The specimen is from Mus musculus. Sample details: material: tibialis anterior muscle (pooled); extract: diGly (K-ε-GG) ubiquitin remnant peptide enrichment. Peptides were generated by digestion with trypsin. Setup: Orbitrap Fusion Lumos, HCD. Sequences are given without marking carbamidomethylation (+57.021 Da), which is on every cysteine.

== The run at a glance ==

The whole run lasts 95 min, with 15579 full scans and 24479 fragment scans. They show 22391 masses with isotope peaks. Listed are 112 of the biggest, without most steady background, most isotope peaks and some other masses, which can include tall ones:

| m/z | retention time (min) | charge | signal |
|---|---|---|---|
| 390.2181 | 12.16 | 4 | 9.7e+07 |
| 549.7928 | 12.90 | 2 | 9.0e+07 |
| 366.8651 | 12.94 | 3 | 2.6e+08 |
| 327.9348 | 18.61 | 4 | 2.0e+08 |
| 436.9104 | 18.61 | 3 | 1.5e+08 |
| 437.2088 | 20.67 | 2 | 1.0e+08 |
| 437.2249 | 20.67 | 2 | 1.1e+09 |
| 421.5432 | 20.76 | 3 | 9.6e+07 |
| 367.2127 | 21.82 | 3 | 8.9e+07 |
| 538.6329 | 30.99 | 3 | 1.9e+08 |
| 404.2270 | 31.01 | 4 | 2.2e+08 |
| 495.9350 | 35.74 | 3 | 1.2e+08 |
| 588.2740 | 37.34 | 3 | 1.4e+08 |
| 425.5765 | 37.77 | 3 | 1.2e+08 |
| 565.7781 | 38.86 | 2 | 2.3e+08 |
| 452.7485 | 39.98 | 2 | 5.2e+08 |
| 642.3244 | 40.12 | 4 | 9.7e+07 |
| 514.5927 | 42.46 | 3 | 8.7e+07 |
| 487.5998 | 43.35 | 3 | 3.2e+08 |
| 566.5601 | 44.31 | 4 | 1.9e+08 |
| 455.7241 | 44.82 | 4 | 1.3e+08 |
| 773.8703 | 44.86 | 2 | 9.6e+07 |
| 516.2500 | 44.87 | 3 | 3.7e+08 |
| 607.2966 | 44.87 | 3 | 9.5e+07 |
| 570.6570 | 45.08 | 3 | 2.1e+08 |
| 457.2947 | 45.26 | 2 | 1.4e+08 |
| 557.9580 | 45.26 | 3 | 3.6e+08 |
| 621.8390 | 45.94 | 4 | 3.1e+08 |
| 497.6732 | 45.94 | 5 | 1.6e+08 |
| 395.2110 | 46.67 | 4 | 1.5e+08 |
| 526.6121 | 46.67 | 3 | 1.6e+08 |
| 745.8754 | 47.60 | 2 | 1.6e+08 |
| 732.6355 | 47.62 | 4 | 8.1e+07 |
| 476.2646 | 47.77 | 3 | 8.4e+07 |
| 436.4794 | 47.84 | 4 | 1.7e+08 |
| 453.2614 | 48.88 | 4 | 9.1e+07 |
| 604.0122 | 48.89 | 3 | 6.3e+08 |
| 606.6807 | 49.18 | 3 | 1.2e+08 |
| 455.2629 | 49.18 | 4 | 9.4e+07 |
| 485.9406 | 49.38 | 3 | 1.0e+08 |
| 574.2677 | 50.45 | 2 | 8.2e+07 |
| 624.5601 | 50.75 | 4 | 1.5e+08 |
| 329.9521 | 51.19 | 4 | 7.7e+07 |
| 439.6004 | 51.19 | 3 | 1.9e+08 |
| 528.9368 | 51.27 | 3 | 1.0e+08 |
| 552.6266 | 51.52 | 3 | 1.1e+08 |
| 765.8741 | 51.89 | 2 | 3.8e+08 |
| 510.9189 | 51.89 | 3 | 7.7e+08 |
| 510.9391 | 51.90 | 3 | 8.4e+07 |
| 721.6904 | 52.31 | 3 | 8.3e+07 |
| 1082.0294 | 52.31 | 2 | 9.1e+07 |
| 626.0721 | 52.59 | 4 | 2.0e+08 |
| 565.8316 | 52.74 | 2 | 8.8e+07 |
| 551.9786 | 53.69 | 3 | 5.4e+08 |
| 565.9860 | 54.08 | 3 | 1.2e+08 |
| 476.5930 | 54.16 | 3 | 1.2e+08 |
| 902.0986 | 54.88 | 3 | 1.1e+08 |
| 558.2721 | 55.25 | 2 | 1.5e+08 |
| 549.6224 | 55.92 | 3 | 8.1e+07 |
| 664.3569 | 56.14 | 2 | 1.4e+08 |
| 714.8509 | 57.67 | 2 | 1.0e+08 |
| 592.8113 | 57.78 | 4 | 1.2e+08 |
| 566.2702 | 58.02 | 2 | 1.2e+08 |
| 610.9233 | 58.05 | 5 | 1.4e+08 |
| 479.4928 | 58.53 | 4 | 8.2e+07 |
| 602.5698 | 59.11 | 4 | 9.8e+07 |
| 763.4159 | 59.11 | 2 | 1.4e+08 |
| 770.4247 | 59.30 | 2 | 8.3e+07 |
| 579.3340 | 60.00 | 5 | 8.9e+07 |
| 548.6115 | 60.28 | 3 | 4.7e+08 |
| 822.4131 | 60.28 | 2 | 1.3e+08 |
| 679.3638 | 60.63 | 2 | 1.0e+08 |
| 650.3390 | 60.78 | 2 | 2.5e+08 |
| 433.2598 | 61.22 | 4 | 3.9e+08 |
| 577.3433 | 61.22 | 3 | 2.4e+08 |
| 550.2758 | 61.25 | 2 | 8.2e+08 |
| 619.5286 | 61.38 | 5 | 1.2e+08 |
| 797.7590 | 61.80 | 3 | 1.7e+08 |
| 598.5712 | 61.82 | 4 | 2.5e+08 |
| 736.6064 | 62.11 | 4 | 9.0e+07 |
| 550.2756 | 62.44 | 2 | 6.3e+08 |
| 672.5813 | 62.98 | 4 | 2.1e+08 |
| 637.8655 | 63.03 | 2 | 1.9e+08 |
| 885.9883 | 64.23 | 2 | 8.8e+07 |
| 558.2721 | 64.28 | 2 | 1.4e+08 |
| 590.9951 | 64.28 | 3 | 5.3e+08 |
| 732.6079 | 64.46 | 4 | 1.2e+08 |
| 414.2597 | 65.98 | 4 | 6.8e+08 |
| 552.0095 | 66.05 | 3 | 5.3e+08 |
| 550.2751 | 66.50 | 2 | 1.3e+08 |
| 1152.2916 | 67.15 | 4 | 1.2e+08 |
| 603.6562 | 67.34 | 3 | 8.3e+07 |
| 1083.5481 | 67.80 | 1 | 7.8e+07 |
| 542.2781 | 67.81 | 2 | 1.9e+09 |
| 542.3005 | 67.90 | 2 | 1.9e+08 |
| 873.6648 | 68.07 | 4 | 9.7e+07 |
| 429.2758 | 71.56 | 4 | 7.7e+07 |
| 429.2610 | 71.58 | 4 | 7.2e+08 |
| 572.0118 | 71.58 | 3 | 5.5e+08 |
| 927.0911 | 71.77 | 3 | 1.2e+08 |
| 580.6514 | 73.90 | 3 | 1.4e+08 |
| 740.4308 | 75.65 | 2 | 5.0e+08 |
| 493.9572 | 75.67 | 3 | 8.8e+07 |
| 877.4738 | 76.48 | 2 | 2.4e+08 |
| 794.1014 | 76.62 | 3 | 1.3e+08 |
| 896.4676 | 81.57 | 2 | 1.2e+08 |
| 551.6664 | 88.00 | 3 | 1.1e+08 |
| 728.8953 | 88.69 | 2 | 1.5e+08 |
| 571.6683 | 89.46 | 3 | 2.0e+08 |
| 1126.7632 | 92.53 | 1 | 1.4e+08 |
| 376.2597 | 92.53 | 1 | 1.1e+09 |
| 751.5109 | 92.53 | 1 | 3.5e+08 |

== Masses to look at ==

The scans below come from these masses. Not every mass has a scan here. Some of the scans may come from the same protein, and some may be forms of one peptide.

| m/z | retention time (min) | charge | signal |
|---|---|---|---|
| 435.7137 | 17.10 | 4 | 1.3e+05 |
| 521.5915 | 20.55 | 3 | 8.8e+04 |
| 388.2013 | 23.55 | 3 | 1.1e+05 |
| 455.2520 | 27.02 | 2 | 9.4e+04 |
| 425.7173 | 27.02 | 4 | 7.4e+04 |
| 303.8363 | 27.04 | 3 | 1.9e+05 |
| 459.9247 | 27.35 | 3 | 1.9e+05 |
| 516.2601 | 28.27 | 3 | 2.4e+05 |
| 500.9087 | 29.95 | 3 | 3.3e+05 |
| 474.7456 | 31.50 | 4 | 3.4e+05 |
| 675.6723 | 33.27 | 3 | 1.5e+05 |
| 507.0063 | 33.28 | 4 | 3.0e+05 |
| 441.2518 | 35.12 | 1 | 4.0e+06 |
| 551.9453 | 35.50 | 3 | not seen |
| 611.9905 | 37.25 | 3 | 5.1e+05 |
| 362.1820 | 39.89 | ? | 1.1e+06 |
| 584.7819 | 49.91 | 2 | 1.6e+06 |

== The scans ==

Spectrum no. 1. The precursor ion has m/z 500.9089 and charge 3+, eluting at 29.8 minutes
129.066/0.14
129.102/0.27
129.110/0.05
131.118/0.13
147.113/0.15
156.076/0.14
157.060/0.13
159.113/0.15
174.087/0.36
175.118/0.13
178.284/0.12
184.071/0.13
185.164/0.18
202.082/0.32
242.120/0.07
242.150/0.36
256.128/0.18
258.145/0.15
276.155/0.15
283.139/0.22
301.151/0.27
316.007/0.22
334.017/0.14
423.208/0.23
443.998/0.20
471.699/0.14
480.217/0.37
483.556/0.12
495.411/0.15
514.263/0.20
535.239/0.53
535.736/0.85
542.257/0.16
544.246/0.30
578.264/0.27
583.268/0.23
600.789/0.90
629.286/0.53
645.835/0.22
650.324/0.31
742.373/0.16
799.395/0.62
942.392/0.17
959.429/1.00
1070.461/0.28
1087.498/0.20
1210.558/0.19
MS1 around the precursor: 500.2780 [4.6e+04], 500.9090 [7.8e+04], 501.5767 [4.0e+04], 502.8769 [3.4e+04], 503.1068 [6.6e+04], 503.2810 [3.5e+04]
Fragment assignments: 129.102 (y1-H2O), 147.113 (y1), 174.087 (a2), 184.071 (b2-H2O), 202.082 (b2), 242.150 (LQ internal), 258.145 (y2-H2O), 276.155 (y2), 283.139 (b3-H2O), 301.151 (b3), 471.699 (y8-NH3²⁺), 480.217 (y8²⁺), 535.239 (y9-H2O²⁺), 535.736 (y9-NH3²⁺), 542.257 (y4), 544.246 (y9²⁺), 600.789 (y10²⁺), 629.286 (y5), 650.324 (y11²⁺), 742.373 (y6), 799.395 (y7), 942.392 (y8-NH3), 959.429 (y8), 1070.461 (y9-NH3), 1087.498 (y9)
Possible peptides:
1. NSVLQCGISHEEK (0.99)
Source protein: AMP deaminase 1 (Ampd1, Q3V1D3)

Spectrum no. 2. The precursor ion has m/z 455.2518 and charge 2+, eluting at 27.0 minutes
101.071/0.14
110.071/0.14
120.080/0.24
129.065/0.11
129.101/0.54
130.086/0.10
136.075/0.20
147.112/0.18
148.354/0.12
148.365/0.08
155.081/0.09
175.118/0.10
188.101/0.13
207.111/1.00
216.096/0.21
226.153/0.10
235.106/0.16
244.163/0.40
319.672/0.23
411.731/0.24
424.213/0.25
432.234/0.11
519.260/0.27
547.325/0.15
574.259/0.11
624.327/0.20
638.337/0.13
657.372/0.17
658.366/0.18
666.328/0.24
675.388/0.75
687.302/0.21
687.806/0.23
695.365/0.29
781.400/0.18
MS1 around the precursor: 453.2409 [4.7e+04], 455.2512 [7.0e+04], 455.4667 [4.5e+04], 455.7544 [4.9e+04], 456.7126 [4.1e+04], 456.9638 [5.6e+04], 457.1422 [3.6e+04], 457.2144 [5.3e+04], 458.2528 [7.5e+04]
Fragment assignments: 101.071 (immonium Q), 120.080 (immonium F), 129.101 (y1-H2O), 130.086 (y1-NH3), 147.112 (y1), 207.111 (a2), 226.153 (y2-H2O), 235.106 (b2), 244.163 (y2), 411.731 (y6²⁺), 432.234 (FQR internal), 519.260 (b4), 547.325 (y4), 638.337 (a5), 658.366 (y5-NH3), 666.328 (b5), 675.388 (y5)
Possible peptides:
1. SFQRFPK (0.99)
Source protein: AMP deaminase 1 (Ampd1, Q3V1D3)

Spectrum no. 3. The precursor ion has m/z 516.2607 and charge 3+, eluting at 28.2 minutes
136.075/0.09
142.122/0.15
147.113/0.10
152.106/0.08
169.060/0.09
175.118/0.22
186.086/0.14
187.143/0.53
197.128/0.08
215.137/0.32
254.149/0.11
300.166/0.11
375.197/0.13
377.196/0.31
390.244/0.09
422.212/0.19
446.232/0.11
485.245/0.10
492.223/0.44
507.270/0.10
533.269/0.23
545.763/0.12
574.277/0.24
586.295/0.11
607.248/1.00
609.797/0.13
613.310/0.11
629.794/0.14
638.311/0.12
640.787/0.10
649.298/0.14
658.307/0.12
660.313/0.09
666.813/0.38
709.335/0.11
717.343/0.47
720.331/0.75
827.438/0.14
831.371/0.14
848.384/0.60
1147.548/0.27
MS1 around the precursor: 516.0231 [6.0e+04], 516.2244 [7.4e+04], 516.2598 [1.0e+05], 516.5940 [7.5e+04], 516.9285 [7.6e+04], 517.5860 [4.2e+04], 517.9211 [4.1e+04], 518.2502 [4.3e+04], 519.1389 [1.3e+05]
Fragment assignments: 175.118 (y1), 186.086 (GQ internal), 187.143 (a2), 197.128 (b2-H2O), 215.137 (b2), 254.149 (b3-H2O), 300.166 (GK(+114.04) internal), 377.196 (y3), 485.245 (GQGK(+114.04) internal), 492.223 (y4), 545.763 (y8²⁺), 574.277 (y9²⁺), 607.248 (y5), 629.794 (y10-NH3²⁺), 638.311 (y10²⁺), 658.307 (y11-NH3²⁺), 666.813 (y11²⁺), 717.343 (y12²⁺), 720.331 (y6), 827.438 (b7), 831.371 (y7-NH3), 848.384 (y7), 1147.548 (y9)
Possible peptides:
1. LTGQGK(+114.04)QIDDAMR (0.99)
Source protein: AMP deaminase 1 (Ampd1, Q3V1D3)

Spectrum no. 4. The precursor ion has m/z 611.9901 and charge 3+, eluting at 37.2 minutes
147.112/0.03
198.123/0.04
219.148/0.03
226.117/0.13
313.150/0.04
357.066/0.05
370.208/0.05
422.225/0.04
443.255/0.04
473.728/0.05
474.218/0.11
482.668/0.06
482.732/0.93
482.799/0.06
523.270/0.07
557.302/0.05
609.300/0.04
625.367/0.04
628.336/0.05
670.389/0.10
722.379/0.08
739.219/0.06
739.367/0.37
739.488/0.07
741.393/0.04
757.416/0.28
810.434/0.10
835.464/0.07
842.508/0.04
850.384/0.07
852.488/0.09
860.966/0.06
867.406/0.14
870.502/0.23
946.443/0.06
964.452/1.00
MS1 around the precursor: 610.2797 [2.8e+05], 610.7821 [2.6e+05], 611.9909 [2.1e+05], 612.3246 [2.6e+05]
Fragment assignments: 147.112 (y1), 198.123 (PQ-CO internal), 226.117 (PQ internal), 313.150 (PQS internal), 370.208 (b6-H2O²⁺), 422.225 (y4), 443.255 (b3), 473.728 (y9-H2O²⁺), 474.218 (y9-NH3²⁺), 482.732 (y9²⁺), 523.270 (y5), 557.302 (b4), 670.389 (b5), 741.393 (b13-H2O²⁺), 757.416 (b6), 842.508 (a7), 850.384 (y8-NH3), 852.488 (b7-H2O), 867.406 (y8), 870.502 (b7), 946.443 (y9-H2O), 964.452 (y9)
Possible peptides:
1. K(+114.04)TVNLSIPQSETSSTK (0.99)
Source protein: AMP deaminase 1 (Ampd1, Q3V1D3)

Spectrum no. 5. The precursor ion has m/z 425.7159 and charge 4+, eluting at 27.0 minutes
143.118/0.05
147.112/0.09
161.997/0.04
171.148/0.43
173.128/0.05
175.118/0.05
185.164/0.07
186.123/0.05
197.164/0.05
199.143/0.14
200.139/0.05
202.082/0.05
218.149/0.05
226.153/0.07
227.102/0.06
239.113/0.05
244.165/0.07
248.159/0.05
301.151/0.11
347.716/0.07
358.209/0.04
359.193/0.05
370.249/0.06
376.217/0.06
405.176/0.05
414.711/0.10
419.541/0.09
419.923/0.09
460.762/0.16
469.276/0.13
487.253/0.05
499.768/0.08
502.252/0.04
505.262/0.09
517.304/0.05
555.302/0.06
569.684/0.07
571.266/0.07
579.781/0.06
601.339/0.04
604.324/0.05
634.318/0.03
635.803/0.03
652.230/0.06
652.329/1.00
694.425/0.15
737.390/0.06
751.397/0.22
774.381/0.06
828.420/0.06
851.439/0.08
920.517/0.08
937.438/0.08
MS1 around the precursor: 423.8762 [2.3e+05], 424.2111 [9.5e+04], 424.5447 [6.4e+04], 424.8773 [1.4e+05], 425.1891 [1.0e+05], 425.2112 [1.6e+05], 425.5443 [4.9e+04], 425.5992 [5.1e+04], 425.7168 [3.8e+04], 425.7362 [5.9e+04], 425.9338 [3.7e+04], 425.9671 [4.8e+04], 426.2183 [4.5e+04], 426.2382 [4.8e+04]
Compared with scan 1, the neutral mass is about 199.13 Da heavier. The peaks in common include that scan's b2, b3 and y1. Shifted by that mass, divided by the ion's charge: that scan's y5 to 828.420 (y7 here), y8²⁺ to 579.781 (y10²⁺ here).
Fragment assignments: 147.112 (y1), 200.139 (y2-H2O), 202.082 (b2), 218.149 (y2), 301.151 (b3), 414.711 (y7²⁺), 499.768 (y9²⁺), 571.266 (y10-NH3²⁺), 579.781 (y10²⁺), 604.324 (y5), 828.420 (y7)
Possible peptides:
1. NSVLQCGISHEEKAK (0.90)
Source protein: AMP deaminase 1 (Ampd1, Q3V1D3)
Apparently also in the isolation window: VVFEQTK, charge 2, m/z 425.74; its peaks: 199.143 (b2), 248.159 (y2), 376.217 (y3), 505.262 (y4), 652.329 (y5), 751.397 (y6)

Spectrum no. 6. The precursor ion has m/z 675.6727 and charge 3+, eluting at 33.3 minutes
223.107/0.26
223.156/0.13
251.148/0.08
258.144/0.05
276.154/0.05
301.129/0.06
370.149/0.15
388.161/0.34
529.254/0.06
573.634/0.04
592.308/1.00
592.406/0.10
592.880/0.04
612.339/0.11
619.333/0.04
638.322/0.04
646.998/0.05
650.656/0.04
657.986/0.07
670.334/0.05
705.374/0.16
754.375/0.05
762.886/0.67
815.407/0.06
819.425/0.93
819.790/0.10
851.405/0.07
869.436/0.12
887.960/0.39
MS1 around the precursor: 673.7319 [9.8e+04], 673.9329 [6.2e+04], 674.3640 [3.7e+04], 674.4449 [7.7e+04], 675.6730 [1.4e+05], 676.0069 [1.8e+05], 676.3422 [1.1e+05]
Fragment assignments: 223.107 (a2), 223.156 (HI-CO internal), 251.148 (HI internal), 258.144 (y2-H2O), 276.154 (y2), 301.129 (YH internal), 370.149 (b3-H2O), 388.161 (b3), 529.254 (b9²⁺), 592.308 (y14³⁺), 612.339 (y9²⁺), 619.333 (y4), 705.374 (y11²⁺), 754.375 (b13²⁺), 762.886 (y12²⁺), 819.425 (y13²⁺), 869.436 (y6), 887.960 (y14²⁺)
Possible peptides:
1. SYHIDADRVVYSTK(+114.04)EK (0.95)
Source protein: AMP deaminase 1 (Ampd1, Q3V1D3)

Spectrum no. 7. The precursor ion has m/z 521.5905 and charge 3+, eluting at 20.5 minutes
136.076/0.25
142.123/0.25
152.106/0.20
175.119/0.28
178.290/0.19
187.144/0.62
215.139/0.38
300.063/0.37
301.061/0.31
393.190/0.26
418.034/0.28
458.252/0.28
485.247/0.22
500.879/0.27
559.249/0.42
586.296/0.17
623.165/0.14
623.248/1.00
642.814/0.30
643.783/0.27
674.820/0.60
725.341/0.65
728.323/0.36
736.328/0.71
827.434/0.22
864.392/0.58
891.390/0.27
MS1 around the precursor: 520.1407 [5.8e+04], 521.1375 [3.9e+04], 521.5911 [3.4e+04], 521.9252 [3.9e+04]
Compared with scan 3, the neutral mass is about 15.99 Da heavier. Shared peaks include scan 3's b2, b7 and y1. Moved by the same mass, divided by the ion's charge: that scan's y3 to 393.190, y5 to 623.248, y6 to 736.328, y7 to 864.392, y11²⁺ to 674.820.
Fragment assignments: 175.119 (y1), 187.144 (a2), 215.139 (b2), 393.190 (y3), 485.247 (GQGK(+114.04) internal), 559.249 (y5-CH4SO), 623.248 (y5), 642.814 (y11-CH4SO²⁺), 674.820 (y11²⁺), 725.341 (y12²⁺), 736.328 (y6), 827.434 (b7), 864.392 (y7)
Possible peptides:
1. LTGQGK(+114.04)QIDDAM(+15.99)R (0.99)
Source protein: AMP deaminase 1 (Ampd1, Q3V1D3)

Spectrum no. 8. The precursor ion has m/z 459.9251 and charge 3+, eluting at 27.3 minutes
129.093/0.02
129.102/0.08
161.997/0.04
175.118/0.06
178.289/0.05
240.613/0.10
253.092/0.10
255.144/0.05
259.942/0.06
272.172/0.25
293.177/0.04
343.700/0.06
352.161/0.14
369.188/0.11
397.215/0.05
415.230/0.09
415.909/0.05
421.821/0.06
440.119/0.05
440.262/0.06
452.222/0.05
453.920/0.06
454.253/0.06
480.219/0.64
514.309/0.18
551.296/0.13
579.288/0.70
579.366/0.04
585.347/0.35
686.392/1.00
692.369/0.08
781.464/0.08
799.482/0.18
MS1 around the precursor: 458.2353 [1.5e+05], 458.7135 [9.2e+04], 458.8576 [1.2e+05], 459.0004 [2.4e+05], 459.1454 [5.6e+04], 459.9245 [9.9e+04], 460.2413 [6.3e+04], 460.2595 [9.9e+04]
Fragment assignments: 175.118 (y1), 240.613 (b4²⁺), 253.092 (b2), 255.144 (y2-NH3), 272.172 (y2), 293.177 (y4²⁺), 343.700 (y5²⁺), 352.161 (b3), 397.215 (b7²⁺), 415.230 (TAK(+114.04) internal), 452.222 (a4), 453.920 (precursor-H2O³⁺), 454.253 (precursor-NH3³⁺), 480.219 (b4), 514.309 (y3), 551.296 (a5), 579.288 (b5), 585.347 (y4), 686.392 (y5), 692.369 (b6), 781.464 (y6-H2O), 799.482 (y6)
Possible peptides:
1. HDVQVLTAK(+114.04)PR (0.99)
Source protein: Chondroitin sulfate proteoglycan 4 (Cspg4, Q8VHY0)

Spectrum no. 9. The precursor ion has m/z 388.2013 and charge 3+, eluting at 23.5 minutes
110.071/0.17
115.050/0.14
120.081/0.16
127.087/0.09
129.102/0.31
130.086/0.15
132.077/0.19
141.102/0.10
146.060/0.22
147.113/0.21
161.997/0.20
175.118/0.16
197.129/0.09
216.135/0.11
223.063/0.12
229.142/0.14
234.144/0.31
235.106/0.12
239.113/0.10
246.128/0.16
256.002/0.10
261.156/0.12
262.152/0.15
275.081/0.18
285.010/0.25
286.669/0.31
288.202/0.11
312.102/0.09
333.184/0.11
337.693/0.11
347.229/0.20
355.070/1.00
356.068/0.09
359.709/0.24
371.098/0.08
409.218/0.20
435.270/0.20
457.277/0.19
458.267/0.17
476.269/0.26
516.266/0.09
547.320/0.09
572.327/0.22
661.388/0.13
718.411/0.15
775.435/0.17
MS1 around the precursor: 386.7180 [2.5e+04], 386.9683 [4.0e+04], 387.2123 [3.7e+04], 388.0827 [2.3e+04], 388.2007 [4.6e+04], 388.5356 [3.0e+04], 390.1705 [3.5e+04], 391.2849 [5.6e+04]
Fragment assignments: 129.102 (y1-H2O), 130.086 (y1-NH3), 147.113 (y1), 216.135 (y2-H2O), 234.144 (y2), 275.081 (b2), 347.229 (y3), 359.709 (y5²⁺), 458.267 (y4-H2O), 476.269 (y4), 516.266 (y8-NH3²⁺), 718.411 (y5), 775.435 (y6)
Possible peptides:
1. NCIGK(+114.04)ELSK (0.99)
Source protein: Oxysterol-binding protein 1 (Osbp, Q3B7Z2)

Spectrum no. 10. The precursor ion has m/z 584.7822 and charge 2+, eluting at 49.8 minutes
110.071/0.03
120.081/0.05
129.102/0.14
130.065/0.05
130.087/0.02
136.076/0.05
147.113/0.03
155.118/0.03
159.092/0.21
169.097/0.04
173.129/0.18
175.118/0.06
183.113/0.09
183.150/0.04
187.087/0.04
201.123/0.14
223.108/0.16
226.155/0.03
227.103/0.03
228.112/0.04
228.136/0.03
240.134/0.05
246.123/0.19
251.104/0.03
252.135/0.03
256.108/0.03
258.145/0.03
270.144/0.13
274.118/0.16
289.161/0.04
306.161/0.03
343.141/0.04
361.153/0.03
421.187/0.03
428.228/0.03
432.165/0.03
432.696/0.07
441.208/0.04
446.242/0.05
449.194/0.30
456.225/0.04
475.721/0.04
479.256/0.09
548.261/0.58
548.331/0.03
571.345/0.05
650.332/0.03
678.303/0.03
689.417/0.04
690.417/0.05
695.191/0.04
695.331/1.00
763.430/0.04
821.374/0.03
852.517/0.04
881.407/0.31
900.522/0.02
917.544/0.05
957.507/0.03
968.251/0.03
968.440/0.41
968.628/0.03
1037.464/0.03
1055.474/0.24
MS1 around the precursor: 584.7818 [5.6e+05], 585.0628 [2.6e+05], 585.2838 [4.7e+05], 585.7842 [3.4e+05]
Fragment assignments: 120.081 (immonium F), 159.092 (immonium W), 173.129 (a2), 175.118 (y1), 183.113 (b2-H2O), 201.123 (b2), 246.123 (SW-CO internal), 256.108 (SW-H2O internal), 270.144 (b3-H2O), 274.118 (SW internal), 289.161 (y2), 343.141 (SSW-H2O internal), 361.153 (SSW internal), 421.187 (SWF internal), 432.165 (y3-NH3), 432.696 (y6-NH3²⁺), 441.208 (y6²⁺), 449.194 (y3), 456.225 (b4-H2O), 475.721 (y7-H2O²⁺), 548.261 (y4), 678.303 (y5-NH3), 695.331 (y5), 881.407 (y6), 968.440 (y7), 1037.464 (y8-H2O), 1055.474 (y8)
Possible peptides:
1. LSSWFVCNR (0.99)
Source protein: AMP deaminase 1 (Ampd1, Q3V1D3)

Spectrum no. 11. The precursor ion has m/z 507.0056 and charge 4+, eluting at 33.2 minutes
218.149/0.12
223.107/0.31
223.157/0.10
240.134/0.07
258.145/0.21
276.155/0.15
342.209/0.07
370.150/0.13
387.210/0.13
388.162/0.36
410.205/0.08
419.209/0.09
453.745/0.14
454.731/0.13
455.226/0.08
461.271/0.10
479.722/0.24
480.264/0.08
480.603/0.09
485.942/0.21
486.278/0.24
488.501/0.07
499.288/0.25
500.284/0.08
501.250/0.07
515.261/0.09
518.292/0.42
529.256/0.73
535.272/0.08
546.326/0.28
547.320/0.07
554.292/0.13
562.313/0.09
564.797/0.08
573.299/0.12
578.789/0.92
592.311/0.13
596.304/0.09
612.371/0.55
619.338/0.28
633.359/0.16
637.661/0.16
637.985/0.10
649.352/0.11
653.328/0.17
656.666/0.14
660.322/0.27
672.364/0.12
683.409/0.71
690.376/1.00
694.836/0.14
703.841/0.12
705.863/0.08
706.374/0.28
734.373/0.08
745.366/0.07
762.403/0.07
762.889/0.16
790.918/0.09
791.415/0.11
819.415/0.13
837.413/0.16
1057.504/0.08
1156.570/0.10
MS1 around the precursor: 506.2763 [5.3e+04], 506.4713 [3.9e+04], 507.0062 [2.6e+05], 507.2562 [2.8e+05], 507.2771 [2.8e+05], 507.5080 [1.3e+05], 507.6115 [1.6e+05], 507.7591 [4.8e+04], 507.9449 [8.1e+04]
Same neutral mass as scan 6, at another charge and at about the same time. The peaks in common include scan 6's b3, b9²⁺, y2, y4, y12²⁺, y13²⁺ and y14³⁺.
Fragment assignments: 223.107 (a2), 258.145 (y2-H2O), 276.155 (y2), 370.150 (b3-H2O), 388.162 (b3), 479.722 (b8²⁺), 500.284 (y3-H2O), 501.250 (b4), 518.292 (y3), 529.256 (b9²⁺), 578.789 (b10²⁺), 592.311 (y14³⁺), 619.338 (y4), 660.322 (b11²⁺), 694.836 (b12-H2O²⁺), 703.841 (b12²⁺), 706.374 (y5), 745.366 (b13-H2O²⁺), 762.889 (y12²⁺), 819.415 (y13²⁺), 1057.504 (b9), 1156.570 (b10)
Possible peptides:
1. SYHIDADRVVYSTK(+114.04)EK (0.99)
Source protein: AMP deaminase 1 (Ampd1, Q3V1D3)
Apparently also in the isolation window: KAEIGIAM(+15.99)GSGTAVAK, charge 3, m/z 507.28; its peaks: 218.149 (y2), 499.288 (b5), 546.326 (y6), 612.371 (b6), 633.359 (y7), 683.409 (b7), 690.376 (y8), 837.413 (y9)

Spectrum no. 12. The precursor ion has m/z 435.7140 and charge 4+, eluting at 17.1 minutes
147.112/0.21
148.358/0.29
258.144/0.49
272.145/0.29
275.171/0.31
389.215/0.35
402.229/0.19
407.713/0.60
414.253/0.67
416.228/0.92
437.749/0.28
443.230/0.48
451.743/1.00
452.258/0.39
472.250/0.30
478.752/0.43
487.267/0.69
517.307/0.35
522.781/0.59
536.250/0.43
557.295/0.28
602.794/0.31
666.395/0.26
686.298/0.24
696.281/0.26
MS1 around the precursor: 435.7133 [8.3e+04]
Fragment assignments: 147.112 (y1), 258.144 (y2-NH3), 275.171 (y2), 389.215 (y3), 407.713 (b7-NH3²⁺), 416.228 (b7²⁺), 443.230 (b8-NH3²⁺), 451.743 (b8²⁺), 472.250 (y4-CH4SO), 478.752 (b9-NH3²⁺), 487.267 (b9²⁺), 522.781 (b10²⁺), 536.250 (y4), 602.794 (b11²⁺), 696.281 (y5)
Possible peptides:
1. KVDTHIHAAACM(+15.99)NQK (0.99)
Source protein: AMP deaminase 1 (Ampd1, Q3V1D3) (or a close relative)

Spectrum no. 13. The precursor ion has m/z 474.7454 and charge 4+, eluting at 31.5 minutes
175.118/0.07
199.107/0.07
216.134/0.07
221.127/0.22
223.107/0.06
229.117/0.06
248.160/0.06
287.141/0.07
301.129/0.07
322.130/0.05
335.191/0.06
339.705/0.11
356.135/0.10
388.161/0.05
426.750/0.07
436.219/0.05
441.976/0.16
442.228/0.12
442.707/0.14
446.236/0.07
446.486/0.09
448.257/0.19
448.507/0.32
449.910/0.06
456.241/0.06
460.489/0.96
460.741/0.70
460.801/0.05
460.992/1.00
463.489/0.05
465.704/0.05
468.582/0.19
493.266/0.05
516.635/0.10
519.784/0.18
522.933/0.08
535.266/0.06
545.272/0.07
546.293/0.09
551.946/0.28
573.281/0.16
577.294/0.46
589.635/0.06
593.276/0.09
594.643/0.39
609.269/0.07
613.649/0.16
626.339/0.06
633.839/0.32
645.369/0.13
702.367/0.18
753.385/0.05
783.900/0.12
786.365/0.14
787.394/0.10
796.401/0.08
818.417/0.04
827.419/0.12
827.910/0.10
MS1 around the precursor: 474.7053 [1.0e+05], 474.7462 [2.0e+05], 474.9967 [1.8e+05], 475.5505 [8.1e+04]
Fragment assignments: 248.160 (y2), 335.191 (y3), 388.161 (SYH internal), 426.750 (y7²⁺), 468.582 (y12³⁺), 519.784 (y9²⁺), 522.933 (y13³⁺), 551.946 (y14³⁺), 577.294 (y10²⁺), 633.839 (y11²⁺), 702.367 (y12²⁺), 783.900 (y13²⁺), 818.417 (y14-H2O²⁺), 827.419 (y14²⁺)
Possible peptides:
1. K(+114.04)SYHIDADRVVYSTK (0.99)
Source protein: AMP deaminase 1 (Ampd1, Q3V1D3)

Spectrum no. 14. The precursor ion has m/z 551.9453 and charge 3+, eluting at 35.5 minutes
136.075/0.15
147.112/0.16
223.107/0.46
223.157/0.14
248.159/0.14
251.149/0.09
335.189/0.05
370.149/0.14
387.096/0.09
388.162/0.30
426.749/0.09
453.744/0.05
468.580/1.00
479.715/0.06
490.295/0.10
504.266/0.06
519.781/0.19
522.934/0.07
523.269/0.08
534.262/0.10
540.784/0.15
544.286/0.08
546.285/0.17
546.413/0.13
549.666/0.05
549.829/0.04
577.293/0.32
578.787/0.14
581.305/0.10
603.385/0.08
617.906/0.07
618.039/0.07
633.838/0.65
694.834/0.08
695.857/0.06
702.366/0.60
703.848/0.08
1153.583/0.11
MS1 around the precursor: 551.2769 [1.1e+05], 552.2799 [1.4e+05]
Against scan 13, this peptide measures about 242.14 Da lighter. Shared peaks include that scan's y3, y7²⁺, y9²⁺, y10²⁺, y11²⁺, y12²⁺, y12³⁺ and y13³⁺.
Fragment assignments: 136.075 (immonium Y), 147.112 (y1), 223.107 (a2), 223.157 (HI-CO internal), 248.159 (y2), 251.149 (HI internal), 335.189 (y3), 370.149 (b3-H2O), 388.162 (b3), 426.749 (y7²⁺), 468.580 (y12³⁺), 479.715 (b8²⁺), 519.781 (y9²⁺), 522.934 (y13³⁺), 523.269 (y13³⁺ iso1), 577.293 (y10²⁺), 578.787 (b10²⁺), 633.838 (y11²⁺), 694.834 (b12-H2O²⁺), 702.366 (y12²⁺), 1153.583 (y10)
Possible peptides:
1. SYHIDADRVVYSTK (0.99)
Source protein: AMP deaminase 1 (Ampd1, Q3V1D3)

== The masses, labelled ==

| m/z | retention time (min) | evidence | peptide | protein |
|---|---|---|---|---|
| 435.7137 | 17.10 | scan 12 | KVDTHIHAAACM(+15.99)NQK | Ampd1 (or a close relative) |
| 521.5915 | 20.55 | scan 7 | LTGQGK(+114.04)QIDDAM(+15.99)R | Ampd1 |
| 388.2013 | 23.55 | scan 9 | NCIGK(+114.04)ELSK | Osbp |
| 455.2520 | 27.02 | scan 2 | SFQRFPK | Ampd1 |
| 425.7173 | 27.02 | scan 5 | NSVLQCGISHEEKAK | Ampd1 |
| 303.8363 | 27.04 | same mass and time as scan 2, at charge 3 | SFQRFPK | Ampd1 |
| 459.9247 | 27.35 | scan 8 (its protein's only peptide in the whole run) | HDVQVLTAK(+114.04)PR | Cspg4 (rests on one peptide) |
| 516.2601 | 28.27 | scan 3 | LTGQGK(+114.04)QIDDAMR | Ampd1 |
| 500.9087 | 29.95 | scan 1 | NSVLQCGISHEEK | Ampd1 |
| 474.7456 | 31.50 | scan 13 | K(+114.04)SYHIDADRVVYSTK | Ampd1 |
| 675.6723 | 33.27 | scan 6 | SYHIDADRVVYSTK(+114.04)EK | Ampd1 |
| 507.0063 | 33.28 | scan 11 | SYHIDADRVVYSTK(+114.04)EK | Ampd1 |
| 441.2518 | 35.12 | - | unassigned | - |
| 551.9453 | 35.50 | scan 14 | SYHIDADRVVYSTK | Ampd1 |
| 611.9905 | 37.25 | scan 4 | K(+114.04)TVNLSIPQSETSSTK | Ampd1 |
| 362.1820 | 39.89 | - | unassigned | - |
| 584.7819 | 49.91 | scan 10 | LSSWFVCNR | Ampd1 |

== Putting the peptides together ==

- Scans 1, 2, 3, 4, 5, 6, 7, 10, 11, 12, 13 and 14: 10 peptides of AMP deaminase 1 (Ampd1, Q3V1D3). These scans cover residues 6-18, 78-93, 152-158, 297-311, 319-335, 437-445 and 683-697 of its 745 residues. 1 of the peptides could also come from a close relative.